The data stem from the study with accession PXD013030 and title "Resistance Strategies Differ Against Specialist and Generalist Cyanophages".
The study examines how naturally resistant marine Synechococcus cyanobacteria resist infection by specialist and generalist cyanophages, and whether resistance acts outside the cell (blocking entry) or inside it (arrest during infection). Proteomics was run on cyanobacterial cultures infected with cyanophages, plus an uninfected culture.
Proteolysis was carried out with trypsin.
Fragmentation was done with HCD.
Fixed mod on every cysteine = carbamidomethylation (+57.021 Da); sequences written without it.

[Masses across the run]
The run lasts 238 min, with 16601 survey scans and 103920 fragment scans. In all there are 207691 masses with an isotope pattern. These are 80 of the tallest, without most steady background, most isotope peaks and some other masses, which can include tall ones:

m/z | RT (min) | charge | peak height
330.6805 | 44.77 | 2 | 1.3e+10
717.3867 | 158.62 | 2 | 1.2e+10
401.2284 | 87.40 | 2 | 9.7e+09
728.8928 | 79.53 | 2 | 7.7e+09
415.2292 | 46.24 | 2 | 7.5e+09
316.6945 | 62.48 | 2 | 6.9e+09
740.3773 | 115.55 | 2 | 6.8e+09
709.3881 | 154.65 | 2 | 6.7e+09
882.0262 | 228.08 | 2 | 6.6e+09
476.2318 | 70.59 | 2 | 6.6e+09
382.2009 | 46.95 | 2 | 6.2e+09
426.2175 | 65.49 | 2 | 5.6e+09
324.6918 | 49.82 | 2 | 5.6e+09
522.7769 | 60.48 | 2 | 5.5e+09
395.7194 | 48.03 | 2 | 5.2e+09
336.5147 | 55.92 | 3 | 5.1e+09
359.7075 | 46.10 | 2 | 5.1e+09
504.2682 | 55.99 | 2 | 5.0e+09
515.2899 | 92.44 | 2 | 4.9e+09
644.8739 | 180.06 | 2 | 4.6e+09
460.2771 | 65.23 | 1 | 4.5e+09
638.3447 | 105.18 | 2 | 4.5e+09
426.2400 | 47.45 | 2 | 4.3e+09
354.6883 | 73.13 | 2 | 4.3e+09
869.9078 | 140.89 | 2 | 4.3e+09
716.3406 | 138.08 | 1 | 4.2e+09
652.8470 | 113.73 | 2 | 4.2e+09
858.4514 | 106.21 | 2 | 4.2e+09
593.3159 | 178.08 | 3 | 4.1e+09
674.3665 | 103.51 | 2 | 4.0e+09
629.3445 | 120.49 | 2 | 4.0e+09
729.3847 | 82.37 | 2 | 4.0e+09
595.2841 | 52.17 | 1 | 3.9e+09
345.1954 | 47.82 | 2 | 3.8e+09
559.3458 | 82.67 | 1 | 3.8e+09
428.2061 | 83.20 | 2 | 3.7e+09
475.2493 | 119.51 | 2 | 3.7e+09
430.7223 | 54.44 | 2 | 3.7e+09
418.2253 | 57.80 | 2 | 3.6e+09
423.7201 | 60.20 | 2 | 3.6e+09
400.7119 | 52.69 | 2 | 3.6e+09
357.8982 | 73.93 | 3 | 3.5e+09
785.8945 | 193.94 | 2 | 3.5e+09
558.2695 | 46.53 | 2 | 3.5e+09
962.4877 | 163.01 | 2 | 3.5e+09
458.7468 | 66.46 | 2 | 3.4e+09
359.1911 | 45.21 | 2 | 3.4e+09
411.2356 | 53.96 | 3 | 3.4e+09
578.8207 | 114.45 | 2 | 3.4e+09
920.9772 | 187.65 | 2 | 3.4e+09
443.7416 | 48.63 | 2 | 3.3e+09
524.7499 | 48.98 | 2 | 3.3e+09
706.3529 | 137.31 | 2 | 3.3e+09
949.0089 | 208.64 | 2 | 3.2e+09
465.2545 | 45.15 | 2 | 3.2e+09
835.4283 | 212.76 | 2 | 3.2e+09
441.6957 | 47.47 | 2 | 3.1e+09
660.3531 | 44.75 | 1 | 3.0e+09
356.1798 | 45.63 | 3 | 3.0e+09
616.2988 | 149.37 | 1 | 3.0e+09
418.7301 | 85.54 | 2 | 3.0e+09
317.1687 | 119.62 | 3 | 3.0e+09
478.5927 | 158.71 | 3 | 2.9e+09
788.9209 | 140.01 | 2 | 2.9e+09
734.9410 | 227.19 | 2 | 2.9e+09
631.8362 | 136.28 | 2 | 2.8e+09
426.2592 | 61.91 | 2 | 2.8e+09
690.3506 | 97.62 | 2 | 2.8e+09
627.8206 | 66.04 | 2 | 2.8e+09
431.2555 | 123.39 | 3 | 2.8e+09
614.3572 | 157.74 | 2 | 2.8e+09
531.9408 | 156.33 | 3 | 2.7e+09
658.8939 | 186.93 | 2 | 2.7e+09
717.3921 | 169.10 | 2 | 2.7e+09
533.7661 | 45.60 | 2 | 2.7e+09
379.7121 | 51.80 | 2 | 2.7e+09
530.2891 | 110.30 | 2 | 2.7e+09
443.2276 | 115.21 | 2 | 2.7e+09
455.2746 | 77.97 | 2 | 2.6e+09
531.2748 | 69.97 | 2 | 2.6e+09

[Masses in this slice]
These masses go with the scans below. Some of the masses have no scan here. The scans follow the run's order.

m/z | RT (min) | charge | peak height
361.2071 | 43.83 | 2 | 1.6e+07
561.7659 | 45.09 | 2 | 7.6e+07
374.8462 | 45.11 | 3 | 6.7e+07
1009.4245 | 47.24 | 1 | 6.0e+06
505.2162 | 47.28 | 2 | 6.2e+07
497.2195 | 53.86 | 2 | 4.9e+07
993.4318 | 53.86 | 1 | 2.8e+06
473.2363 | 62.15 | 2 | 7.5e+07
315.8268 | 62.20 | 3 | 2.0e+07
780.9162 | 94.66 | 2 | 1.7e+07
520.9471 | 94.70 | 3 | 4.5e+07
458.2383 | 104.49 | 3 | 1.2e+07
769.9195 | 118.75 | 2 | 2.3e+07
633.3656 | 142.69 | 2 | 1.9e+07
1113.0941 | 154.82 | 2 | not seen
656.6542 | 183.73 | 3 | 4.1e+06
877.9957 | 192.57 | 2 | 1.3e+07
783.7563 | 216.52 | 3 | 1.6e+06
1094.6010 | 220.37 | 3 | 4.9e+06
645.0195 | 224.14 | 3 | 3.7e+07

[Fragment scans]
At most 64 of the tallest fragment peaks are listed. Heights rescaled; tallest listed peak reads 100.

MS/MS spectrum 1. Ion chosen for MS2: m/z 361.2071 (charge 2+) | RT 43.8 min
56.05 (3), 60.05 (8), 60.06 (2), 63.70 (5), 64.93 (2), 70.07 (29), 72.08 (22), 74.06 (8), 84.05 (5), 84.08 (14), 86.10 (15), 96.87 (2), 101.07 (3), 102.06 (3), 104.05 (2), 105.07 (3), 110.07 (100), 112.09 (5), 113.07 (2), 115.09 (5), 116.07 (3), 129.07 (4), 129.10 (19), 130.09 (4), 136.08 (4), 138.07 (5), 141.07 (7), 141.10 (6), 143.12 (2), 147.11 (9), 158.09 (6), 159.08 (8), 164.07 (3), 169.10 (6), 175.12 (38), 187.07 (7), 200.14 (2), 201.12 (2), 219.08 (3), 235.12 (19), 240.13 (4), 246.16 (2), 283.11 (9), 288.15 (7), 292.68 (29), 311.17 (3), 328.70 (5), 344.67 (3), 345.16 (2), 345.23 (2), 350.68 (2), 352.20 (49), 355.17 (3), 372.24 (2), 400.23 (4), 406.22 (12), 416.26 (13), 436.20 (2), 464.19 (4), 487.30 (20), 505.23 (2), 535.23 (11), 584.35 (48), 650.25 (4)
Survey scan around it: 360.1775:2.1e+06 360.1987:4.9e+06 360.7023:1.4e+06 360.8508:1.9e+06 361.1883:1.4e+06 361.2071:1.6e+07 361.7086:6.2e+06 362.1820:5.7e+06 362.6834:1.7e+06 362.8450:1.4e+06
Candidates, best first:
- HPAAAVR - good
Assignments:
mz,ion
70.07,imm. P
72.08,imm. V
110.07,imm. H
112.09,imm. R-NH3
141.10,int. PA-CO
158.09,y1-NH3
169.10,int. PA
175.12,y1
235.12,b2
240.13,int. PAA
288.15,b3-H2O
292.68,y6++
311.17,int. PAAA
345.23,y3
352.20,precursor-H2O++
416.26,y4
487.30,y5
584.35,y6

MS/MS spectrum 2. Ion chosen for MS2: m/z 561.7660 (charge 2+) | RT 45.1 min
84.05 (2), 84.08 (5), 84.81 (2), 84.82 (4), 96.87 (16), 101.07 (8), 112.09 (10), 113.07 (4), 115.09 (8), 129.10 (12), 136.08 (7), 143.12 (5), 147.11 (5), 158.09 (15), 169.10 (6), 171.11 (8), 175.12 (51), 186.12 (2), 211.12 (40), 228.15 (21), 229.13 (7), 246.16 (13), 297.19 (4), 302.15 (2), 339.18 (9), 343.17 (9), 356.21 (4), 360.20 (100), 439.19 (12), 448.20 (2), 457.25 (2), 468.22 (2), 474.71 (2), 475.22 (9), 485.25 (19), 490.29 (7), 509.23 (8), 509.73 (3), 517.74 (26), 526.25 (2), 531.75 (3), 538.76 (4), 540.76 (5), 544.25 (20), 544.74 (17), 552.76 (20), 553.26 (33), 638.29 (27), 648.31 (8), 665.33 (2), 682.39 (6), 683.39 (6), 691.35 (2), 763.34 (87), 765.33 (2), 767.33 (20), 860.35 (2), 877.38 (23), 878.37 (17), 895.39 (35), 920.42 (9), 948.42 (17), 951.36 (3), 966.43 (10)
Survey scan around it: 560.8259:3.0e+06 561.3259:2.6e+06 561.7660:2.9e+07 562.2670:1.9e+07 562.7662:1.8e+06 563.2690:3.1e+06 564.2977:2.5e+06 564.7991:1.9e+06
Candidates, best first:
- ARQEYDNAR - good
Assignments:
mz,ion
84.05,imm. E-H2O
101.07,imm. Q
112.09,imm. R-NH3
136.08,imm. Y
158.09,y1-NH3
175.12,y1
211.12,b2-NH3
228.15,b2
229.13,y2-NH3
246.16,y2
339.18,b3-NH3
343.17,y3-NH3
356.21,b3
360.20,y3
439.19,b7++
448.20,y7++
457.25,a4
468.22,b4-NH3
474.71,b8++
475.22,y4
485.25,b4
517.74,y8-NH3++
526.25,y8++
552.76,precursor-H2O++
553.26,precursor-NH3++
638.29,y5
648.31,b5
763.34,b6
767.33,y6
860.35,b7-NH3
877.38,b7
878.37,y7-NH3
895.39,y7
920.42,a8
948.42,b8

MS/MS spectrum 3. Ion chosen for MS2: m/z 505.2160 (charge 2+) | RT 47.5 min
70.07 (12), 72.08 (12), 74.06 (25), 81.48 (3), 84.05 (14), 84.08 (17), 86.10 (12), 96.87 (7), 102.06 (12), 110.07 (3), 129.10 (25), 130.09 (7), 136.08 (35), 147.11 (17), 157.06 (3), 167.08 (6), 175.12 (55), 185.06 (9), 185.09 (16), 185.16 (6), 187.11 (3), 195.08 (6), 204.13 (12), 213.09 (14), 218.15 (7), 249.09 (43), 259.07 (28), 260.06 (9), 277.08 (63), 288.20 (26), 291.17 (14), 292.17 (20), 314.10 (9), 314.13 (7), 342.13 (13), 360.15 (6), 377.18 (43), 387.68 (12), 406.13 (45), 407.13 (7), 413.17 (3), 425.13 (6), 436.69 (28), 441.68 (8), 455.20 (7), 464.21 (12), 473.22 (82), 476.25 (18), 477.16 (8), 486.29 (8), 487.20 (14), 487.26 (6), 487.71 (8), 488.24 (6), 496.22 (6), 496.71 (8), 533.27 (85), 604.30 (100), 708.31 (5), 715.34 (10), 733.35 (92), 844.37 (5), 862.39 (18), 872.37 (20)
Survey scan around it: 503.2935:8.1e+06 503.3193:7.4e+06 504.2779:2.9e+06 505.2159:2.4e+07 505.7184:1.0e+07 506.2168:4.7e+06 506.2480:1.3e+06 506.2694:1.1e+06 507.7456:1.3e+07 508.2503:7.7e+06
Candidates, best first:
- M[Oxidation]EEAGVSDR - firm
Assignments:
mz,ion
72.08,imm. V
84.05,imm. E-H2O
102.06,imm. E
175.12,y1
187.11,int. VS
213.09,b2-CH4SO
249.09,a2
259.07,b2-H2O
277.08,b2
342.13,b3-CH4SO
360.15,y3-NH3
377.18,y3
406.13,b3
413.17,b4-CH4SO
473.22,precursor-CH4SO++
476.25,y4
477.16,b4
496.71,precursor-NH3++
533.27,y5
604.30,y6
715.34,y7-H2O
733.35,y7
844.37,y8-H2O
862.39,y8

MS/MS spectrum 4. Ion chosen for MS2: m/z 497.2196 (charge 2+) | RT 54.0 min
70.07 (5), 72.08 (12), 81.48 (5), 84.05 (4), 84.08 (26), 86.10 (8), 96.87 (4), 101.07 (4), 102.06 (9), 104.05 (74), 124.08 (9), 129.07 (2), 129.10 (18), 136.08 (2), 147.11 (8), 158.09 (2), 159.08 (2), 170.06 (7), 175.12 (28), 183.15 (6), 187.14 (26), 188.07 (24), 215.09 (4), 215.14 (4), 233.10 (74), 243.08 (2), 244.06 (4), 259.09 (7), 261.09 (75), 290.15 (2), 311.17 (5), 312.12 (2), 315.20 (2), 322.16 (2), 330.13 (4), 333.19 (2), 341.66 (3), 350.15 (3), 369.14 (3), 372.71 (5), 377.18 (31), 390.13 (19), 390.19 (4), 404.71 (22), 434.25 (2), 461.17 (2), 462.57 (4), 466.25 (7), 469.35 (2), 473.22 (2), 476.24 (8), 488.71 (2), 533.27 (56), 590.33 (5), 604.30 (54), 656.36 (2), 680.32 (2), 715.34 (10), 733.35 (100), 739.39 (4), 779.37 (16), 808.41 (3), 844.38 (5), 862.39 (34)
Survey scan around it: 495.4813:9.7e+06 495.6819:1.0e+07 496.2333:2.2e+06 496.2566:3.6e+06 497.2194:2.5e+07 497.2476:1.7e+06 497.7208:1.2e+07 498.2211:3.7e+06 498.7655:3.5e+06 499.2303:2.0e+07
Compared with scan 3, the neutral mass is about 15.99 Da lighter. The peaks in common include that scan's y1, y3, y4, y5, y6, y7 and y8. Moved by the same mass: scan 3's b2 to 261.09, b3 to 390.13, b4 to 461.17.
Candidates, best first:
- MEEAGVSDR - firm
Assignments:
mz,ion
72.08,imm. V
84.05,imm. E-H2O
101.07,int. AG-CO
102.06,imm. E
104.05,imm. M
129.07,int. AG
158.09,y1-NH3
175.12,y1
233.10,a2
243.08,b2-H2O
259.09,int. EE
261.09,b2
290.15,y2
312.12,int. EEA-H2O
330.13,int. EEA
377.18,y3
390.13,b3
461.17,b4
476.24,y4
488.71,precursor-NH3++
533.27,y5
604.30,y6
715.34,y7-H2O
733.35,y7
844.38,y8-H2O
862.39,y8

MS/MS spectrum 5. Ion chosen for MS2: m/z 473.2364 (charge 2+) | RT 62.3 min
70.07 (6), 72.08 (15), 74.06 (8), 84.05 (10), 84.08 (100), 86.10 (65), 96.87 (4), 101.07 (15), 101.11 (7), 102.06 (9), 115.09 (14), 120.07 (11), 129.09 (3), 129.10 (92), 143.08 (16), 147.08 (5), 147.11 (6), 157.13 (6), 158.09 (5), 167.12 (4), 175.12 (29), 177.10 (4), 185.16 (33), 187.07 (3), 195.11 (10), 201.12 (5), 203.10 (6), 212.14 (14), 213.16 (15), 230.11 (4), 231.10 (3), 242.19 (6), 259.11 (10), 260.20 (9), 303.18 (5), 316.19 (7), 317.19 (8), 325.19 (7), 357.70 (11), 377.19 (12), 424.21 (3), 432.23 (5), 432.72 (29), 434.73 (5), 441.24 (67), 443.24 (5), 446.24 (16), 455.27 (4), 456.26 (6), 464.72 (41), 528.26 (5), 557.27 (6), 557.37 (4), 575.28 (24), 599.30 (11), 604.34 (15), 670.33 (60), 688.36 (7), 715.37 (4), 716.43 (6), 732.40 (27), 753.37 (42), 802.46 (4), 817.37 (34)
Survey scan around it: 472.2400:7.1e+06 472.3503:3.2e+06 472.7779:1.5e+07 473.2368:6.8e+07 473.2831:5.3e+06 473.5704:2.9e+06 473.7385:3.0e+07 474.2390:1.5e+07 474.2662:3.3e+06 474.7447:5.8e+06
Candidates, best first:
- EGALEEAAR - firm
Assignments:
mz,ion
84.05,imm. E-H2O
86.10,imm. L/I
102.06,a1
158.09,y1-NH3
175.12,y1
187.07,b2
230.11,a3
317.19,y3
446.24,y4
464.72,precursor-NH3++
557.27,y5-H2O
575.28,y5
688.36,y6

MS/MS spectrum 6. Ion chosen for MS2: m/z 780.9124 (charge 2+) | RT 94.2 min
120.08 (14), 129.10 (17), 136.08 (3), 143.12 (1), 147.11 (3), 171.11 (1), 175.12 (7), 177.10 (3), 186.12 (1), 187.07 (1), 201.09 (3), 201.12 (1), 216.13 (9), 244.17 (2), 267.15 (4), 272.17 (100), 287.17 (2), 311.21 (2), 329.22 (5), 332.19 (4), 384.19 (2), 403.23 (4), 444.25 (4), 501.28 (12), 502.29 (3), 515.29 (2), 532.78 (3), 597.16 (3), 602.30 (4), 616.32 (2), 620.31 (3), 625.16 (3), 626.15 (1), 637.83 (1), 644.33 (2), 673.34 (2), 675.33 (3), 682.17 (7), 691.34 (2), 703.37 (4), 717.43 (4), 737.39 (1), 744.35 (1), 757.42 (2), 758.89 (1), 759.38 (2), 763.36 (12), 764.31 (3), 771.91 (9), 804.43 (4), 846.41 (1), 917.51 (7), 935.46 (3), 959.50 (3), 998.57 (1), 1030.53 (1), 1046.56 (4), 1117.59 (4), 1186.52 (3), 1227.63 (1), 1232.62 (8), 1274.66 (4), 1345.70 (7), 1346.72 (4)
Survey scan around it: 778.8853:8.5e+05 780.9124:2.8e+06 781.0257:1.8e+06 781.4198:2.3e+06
Candidates, best first:
- SKLDAELTSNVAGQK - good
Assignments:
mz,ion
129.10,y1-H2O
147.11,y1
216.13,b2
311.21,b3-H2O
329.22,b3
332.19,y3
403.23,y4
444.25,b4
515.29,b5
644.33,b6
703.37,y7
737.39,y14++
757.42,b7
771.91,precursor-H2O++
804.43,y8
917.51,y9
1046.56,y10
1117.59,y11
1232.62,y12
1345.70,y13

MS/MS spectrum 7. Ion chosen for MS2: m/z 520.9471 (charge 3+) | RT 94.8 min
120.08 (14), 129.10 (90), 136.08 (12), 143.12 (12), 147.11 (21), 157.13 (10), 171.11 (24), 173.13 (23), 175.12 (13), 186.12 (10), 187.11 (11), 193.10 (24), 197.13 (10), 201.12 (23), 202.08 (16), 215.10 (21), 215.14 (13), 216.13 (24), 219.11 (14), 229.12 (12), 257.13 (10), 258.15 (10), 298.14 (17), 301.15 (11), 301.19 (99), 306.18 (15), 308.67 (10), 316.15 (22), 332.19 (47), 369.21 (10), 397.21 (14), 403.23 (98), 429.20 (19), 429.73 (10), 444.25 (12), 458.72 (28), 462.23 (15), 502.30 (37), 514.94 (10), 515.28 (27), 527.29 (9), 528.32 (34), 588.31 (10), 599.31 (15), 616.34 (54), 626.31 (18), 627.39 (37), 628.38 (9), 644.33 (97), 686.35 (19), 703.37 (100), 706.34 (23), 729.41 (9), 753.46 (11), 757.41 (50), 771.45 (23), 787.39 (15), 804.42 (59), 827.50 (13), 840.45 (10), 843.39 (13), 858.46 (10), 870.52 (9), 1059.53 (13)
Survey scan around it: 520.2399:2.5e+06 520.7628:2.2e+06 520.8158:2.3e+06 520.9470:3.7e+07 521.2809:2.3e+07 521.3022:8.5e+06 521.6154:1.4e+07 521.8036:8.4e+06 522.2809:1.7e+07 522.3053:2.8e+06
The same neutral mass as scan 6, in a different charge state. Shared peaks include that scan's b5, b6, b7, y1, y3, y4, y7 and y8.
Candidates, best first:
- SKLDAELTSNVAGQK - firm
Assignments:
mz,ion
129.10,y1-H2O
143.12,int. VA-CO
147.11,y1
171.11,int. VA
197.13,int. LT-H2O
201.12,int. LD-CO
202.08,int. SN
215.14,int. LT
216.13,b2
229.12,int. LD
257.13,int. AGQ
258.15,b5++
301.15,int. SNV
332.19,y3
403.23,y4
429.20,int. LDAE
429.73,b8++
444.25,b4
502.30,y5
514.94,precursor-H2O+++
515.28,b5
599.31,y6-NH3
616.34,y6
626.31,b6-H2O
644.33,b6
686.35,y7-NH3
703.37,y7
729.41,a7
757.41,b7
787.39,y8-NH3
804.42,y8
840.45,b8-H2O
858.46,b8
1059.53,b10

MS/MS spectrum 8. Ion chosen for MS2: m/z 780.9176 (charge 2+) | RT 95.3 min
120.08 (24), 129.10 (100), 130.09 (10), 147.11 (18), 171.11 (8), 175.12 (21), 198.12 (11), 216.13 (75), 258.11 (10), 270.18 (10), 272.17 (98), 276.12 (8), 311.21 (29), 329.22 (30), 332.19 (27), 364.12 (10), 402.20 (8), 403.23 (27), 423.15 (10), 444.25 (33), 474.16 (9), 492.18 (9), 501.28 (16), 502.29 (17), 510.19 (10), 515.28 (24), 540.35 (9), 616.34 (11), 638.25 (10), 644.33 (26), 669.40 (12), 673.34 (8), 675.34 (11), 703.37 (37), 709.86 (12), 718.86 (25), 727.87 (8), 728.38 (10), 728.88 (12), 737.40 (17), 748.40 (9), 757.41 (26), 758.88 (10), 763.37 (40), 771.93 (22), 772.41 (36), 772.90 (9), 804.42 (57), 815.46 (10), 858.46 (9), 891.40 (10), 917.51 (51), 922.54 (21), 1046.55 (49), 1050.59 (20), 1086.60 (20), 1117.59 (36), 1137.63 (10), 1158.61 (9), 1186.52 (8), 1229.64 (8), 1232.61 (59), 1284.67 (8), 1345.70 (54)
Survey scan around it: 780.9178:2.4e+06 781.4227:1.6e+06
Same neutral mass as scan 7, at another charge and at about the same time. The peaks in common include scan 7's b7, b8, y1, y3, y4, y6, y7 and y8.
Candidates, best first:
- SKLDAELTSNVAGQK - firm
Assignments:
mz,ion
129.10,y1-H2O
130.09,y1-NH3
147.11,y1
171.11,int. VA
198.12,b2-H2O
216.13,b2
311.21,b3-H2O
329.22,b3
332.19,y3
402.20,int. TSNV
403.23,y4
444.25,b4
515.28,b5
616.34,y6
644.33,b6
673.34,y13++
703.37,y7
728.38,y14-H2O++
728.88,y14-NH3++
737.40,y14++
757.41,b7
772.41,precursor-NH3++
804.42,y8
858.46,b8
917.51,y9
1046.55,y10
1117.59,y11
1158.61,b11
1229.64,b12
1232.61,y12
1345.70,y13

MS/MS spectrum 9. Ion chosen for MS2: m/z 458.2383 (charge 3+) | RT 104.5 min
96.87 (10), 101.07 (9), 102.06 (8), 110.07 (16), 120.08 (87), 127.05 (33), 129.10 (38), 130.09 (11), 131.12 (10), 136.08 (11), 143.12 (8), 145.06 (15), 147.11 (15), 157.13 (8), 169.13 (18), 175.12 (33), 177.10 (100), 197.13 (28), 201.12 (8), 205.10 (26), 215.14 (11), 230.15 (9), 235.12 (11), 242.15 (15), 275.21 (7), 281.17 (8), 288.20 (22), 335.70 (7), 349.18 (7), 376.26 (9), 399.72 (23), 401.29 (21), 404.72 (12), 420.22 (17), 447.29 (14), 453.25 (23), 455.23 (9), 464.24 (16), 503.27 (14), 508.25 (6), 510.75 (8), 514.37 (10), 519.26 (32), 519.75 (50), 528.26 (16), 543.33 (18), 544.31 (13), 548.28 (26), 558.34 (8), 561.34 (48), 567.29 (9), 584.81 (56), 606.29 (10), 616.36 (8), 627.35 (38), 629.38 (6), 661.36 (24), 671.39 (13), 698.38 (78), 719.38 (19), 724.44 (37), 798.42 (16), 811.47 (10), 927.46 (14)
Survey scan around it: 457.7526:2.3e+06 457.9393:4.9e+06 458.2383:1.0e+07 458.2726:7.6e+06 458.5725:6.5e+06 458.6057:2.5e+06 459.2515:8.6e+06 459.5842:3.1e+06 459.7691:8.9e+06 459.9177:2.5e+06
Candidates, best first:
- GFLQEHLQASSR - firm
Assignments:
mz,ion
101.07,imm. Q
102.06,imm. E
110.07,imm. H
120.08,imm. F
175.12,y1
177.10,a2
205.10,b2
242.15,int. LQ
349.18,y3
399.72,y7++
420.22,y4
455.23,y8-H2O++
464.24,y8++
508.25,int. LQEH
519.26,y9-H2O++
519.75,y9-NH3++
528.26,y9++
548.28,y5
584.81,y10++
661.36,y6
798.42,y7
927.46,y8

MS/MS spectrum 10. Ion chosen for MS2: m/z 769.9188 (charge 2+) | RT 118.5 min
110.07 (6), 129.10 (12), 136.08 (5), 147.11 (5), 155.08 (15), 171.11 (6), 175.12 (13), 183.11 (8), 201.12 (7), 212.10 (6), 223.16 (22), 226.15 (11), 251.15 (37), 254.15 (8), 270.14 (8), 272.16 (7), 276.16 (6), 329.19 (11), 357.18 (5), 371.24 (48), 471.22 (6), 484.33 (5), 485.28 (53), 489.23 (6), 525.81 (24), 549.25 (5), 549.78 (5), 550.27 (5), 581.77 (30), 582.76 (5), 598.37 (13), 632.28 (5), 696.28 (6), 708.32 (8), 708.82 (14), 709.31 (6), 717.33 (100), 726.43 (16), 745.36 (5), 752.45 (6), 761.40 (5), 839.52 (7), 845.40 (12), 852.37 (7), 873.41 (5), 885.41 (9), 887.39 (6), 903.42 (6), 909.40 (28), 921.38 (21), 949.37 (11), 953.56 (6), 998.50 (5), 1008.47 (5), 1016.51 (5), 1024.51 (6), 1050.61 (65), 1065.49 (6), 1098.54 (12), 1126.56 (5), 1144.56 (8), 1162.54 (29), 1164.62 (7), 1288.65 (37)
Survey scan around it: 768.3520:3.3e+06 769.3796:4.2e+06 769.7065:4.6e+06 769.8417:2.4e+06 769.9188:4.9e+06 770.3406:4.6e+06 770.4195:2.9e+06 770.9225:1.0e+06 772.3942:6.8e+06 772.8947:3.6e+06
Candidates, best first:
- LSSSNPNLQNIPVR - firm
Assignments:
mz,ion
175.12,y1
183.11,b2-H2O
201.12,b2
270.14,b3-H2O
357.18,b4-H2O
371.24,y3
471.22,b5-H2O
484.33,y4
489.23,b5
525.81,y9++
598.37,y5
726.43,y6
761.40,precursor-NH3++
839.52,y7
953.56,y8
1050.61,y9
Apparently also in the isolation window: LGTPSAAM[Oxidation]TGIQPGVGGVM[Oxidation]TGDEK, charge 3, m/z 769.37; its peaks: y1 147.11, b2 171.11, b3 272.16, y2 276.16, y5 549.25, b8 745.36, y8 852.37, b10 903.42, y9 909.40, y10 1008.47, b11 1016.51, y11 1065.49, b12 1144.56, y12 1162.54

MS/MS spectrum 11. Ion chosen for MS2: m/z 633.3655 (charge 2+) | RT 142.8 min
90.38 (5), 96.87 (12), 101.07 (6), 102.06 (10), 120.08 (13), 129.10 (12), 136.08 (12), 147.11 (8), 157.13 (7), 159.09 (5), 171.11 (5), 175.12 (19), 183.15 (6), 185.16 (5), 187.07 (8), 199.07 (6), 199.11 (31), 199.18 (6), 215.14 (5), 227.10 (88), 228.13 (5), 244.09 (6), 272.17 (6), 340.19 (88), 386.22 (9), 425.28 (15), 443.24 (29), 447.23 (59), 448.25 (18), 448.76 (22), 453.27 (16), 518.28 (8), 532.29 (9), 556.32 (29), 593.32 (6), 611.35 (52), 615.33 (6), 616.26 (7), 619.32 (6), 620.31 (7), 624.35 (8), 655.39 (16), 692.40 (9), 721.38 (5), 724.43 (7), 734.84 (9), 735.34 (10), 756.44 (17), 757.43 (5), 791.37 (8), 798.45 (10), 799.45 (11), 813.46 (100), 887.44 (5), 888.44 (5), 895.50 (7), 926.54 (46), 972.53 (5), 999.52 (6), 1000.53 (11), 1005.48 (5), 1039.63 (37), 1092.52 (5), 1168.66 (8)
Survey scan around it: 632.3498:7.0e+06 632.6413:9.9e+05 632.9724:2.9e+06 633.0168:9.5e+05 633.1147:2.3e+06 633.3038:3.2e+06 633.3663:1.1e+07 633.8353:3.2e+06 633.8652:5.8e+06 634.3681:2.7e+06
Candidates, best first:
- PELIGTVIGPGGR - firm
Assignments:
mz,ion
102.06,imm. E
171.11,int. IG
175.12,y1
199.11,a2
227.10,b2
340.19,b3
386.22,y4
425.28,a4
443.24,y5
453.27,b4
556.32,y6
655.39,y7
692.40,b7-H2O
756.44,y8
813.46,y9
926.54,y10
1039.63,y11
1168.66,y12

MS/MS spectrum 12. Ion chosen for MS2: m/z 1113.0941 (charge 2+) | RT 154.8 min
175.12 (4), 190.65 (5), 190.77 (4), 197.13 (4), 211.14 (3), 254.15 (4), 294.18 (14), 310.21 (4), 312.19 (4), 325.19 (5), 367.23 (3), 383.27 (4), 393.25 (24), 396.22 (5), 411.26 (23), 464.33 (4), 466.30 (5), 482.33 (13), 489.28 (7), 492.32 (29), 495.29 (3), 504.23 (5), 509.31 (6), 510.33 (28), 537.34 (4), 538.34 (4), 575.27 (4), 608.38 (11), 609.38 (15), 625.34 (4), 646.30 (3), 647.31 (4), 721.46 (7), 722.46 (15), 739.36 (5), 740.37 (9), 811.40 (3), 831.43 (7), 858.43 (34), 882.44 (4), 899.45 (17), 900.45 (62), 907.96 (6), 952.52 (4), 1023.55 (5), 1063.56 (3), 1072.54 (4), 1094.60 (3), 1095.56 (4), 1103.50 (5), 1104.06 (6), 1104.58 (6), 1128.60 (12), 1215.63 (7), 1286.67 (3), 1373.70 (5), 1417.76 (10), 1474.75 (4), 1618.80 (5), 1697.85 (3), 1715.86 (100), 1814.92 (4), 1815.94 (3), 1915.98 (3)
Candidates, best first:
- VPLTVPGSTSASPSIQVDSNLR - firm
Assignments:
mz,ion
175.12,y1
197.13,b2
211.14,int. PL
254.15,int. VPG
294.18,int. PLT-H2O
310.21,b3
312.19,int. PLT
383.27,a4
393.25,b4-H2O
411.26,b4
482.33,a5
489.28,y4
492.32,b5-H2O
510.33,b5
831.43,y7
858.43,y17++
899.45,y18-NH3++
907.96,y18++
1063.56,y21++
1104.58,precursor-NH3++
1128.60,y10
1215.63,y11
1286.67,y12
1373.70,y13
1474.75,y14
1618.80,y16
1697.85,y17-H2O
1715.86,y17
1814.92,y18
1915.98,y19

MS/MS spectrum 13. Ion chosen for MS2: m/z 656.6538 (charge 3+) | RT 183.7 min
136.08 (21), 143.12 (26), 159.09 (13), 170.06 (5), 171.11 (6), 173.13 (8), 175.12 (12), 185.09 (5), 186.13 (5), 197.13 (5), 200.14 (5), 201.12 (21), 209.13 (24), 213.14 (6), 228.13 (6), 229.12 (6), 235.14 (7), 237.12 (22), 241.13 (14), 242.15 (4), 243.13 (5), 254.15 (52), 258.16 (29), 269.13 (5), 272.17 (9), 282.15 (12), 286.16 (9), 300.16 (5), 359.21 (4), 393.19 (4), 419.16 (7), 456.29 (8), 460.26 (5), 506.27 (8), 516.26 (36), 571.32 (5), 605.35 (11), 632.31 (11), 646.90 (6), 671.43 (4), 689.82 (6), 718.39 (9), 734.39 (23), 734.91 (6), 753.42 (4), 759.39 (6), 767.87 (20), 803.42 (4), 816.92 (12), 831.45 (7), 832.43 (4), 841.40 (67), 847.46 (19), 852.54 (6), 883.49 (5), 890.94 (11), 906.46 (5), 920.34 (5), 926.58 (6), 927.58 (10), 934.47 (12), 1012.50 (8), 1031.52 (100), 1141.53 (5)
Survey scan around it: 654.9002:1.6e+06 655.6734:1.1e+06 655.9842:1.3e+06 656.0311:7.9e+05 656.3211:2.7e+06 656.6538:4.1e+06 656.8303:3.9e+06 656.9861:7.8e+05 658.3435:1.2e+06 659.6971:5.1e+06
Candidates, best first:
- WVFGVDNDDRDGLFVGR selected as M+1 - good
Assignments:
mz,ion
159.09,imm. W
175.12,y1
258.16,a2
286.16,b2
460.26,y8++
632.31,y11++
689.82,y12++
767.87,y14++
841.40,y15++
890.94,y16++

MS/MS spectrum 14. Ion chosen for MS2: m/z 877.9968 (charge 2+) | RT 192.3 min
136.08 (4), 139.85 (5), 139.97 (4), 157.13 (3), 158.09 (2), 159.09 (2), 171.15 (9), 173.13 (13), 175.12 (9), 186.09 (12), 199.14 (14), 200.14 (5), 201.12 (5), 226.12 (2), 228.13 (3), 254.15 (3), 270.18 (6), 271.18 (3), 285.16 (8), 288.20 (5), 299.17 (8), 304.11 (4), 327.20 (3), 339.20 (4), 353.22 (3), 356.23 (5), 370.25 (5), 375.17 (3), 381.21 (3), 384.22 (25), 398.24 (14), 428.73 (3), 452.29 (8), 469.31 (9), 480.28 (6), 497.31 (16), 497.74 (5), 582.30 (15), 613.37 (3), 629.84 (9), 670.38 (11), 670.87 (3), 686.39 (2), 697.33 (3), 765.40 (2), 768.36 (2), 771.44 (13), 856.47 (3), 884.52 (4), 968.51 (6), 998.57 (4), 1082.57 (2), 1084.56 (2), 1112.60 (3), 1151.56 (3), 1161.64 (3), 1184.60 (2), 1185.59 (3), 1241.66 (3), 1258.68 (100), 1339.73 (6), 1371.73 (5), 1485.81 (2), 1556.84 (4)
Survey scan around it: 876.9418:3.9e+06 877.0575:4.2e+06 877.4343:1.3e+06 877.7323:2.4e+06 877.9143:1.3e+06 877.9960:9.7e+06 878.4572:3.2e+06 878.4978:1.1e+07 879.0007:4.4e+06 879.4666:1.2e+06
Candidates, best first:
- VVANIPYNITGPLLDR - good
Assignments:
mz,ion
136.08,imm. Y
158.09,y1-NH3
171.15,a2
175.12,y1
186.09,int. AN
199.14,b2
200.14,int. NI-CO
228.13,int. NI
270.18,b3
285.16,int. VAN
299.17,int. ANI
356.23,a4
375.17,int. PYN
384.22,b4
398.24,int. VANI
469.31,a5
480.28,b5-NH3
497.31,b5
613.37,y5
629.84,y11++
686.39,y12++
771.44,y7
884.52,y8
998.57,y9
1161.64,y10
1241.66,y11-NH3
1258.68,y11
1485.81,y13
1556.84,y14

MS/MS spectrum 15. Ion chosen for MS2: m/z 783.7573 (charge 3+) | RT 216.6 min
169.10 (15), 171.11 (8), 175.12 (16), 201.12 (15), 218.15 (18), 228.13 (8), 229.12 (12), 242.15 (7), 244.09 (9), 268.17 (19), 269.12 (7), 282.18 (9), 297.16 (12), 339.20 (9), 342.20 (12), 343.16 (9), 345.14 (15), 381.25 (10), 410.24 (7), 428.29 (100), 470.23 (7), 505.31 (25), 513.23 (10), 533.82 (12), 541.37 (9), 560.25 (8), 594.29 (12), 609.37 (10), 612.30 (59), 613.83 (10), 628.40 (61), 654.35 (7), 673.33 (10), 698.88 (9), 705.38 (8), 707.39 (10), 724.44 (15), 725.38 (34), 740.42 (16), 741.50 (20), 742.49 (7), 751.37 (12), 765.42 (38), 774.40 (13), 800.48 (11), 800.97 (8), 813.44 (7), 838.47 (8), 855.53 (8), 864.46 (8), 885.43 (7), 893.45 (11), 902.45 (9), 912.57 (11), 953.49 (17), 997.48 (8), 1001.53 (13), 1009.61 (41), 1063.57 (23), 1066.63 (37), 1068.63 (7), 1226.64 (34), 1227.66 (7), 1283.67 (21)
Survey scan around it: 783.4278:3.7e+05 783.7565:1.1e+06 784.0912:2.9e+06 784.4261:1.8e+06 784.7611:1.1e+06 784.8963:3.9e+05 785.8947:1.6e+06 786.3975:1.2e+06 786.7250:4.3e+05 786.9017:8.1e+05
Candidates, best first:
- AASDPAVILDLGCGPGNISLPLAK - firm
Assignments:
mz,ion
169.10,int. PA
171.11,int. AV
201.12,y2-NH3
218.15,y2
228.13,int. NI
229.12,int. LD
268.17,int. PAV
269.12,int. PGN
282.18,int. PLA
342.20,int. ILD
345.14,b4
381.25,int. PAVI
428.29,y4
505.31,y10++
513.23,b6
533.82,y11++
541.37,y5
594.29,b7-H2O
612.30,b7
613.83,y12++
628.40,y6
698.88,y14++
707.39,b8-H2O
725.38,b8
741.50,y7
838.47,b9
855.53,y8
912.57,y9
953.49,b10
1009.61,y10
1066.63,y11
1226.64,y12
1283.67,y13

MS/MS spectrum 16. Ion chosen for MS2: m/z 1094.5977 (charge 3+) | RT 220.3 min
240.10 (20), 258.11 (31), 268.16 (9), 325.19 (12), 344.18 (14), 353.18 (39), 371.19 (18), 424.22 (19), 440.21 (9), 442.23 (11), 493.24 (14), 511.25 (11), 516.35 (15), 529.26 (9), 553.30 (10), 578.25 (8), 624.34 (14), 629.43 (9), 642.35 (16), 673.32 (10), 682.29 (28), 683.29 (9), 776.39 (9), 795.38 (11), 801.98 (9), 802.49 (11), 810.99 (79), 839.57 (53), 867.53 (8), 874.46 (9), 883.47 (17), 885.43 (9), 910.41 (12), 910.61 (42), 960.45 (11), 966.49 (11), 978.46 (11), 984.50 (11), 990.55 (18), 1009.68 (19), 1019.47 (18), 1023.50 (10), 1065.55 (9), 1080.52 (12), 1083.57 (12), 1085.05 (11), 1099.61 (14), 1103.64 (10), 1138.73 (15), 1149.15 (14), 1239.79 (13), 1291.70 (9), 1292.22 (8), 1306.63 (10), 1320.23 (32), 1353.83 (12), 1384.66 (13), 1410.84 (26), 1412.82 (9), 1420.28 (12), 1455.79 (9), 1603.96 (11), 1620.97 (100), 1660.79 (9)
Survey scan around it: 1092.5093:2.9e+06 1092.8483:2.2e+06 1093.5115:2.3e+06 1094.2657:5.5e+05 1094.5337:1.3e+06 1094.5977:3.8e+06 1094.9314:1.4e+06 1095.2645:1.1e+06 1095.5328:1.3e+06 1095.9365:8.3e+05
Candidates, best first: not identified

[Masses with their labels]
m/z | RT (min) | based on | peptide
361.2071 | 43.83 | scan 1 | HPAAAVR
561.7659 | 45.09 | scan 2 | ARQEYDNAR
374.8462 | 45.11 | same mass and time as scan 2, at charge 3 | ARQEYDNAR
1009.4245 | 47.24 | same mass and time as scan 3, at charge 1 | M[Oxidation]EEAGVSDR
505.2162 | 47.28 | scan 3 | M[Oxidation]EEAGVSDR
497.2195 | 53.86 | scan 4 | MEEAGVSDR
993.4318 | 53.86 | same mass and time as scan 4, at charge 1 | MEEAGVSDR
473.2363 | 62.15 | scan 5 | EGALEEAAR
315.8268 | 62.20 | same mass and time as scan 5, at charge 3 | EGALEEAAR
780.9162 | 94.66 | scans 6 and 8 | SKLDAELTSNVAGQK
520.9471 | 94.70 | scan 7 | SKLDAELTSNVAGQK
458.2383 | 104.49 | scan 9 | GFLQEHLQASSR
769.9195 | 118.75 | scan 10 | LSSSNPNLQNIPVR
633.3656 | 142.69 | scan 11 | PELIGTVIGPGGR
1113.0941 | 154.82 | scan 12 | VPLTVPGSTSASPSIQVDSNLR
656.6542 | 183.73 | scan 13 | WVFGVDNDDRDGLFVGR selected as M+1
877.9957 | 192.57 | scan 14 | VVANIPYNITGPLLDR
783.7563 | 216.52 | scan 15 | AASDPAVILDLGCGPGNISLPLAK
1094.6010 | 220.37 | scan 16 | unlabelled
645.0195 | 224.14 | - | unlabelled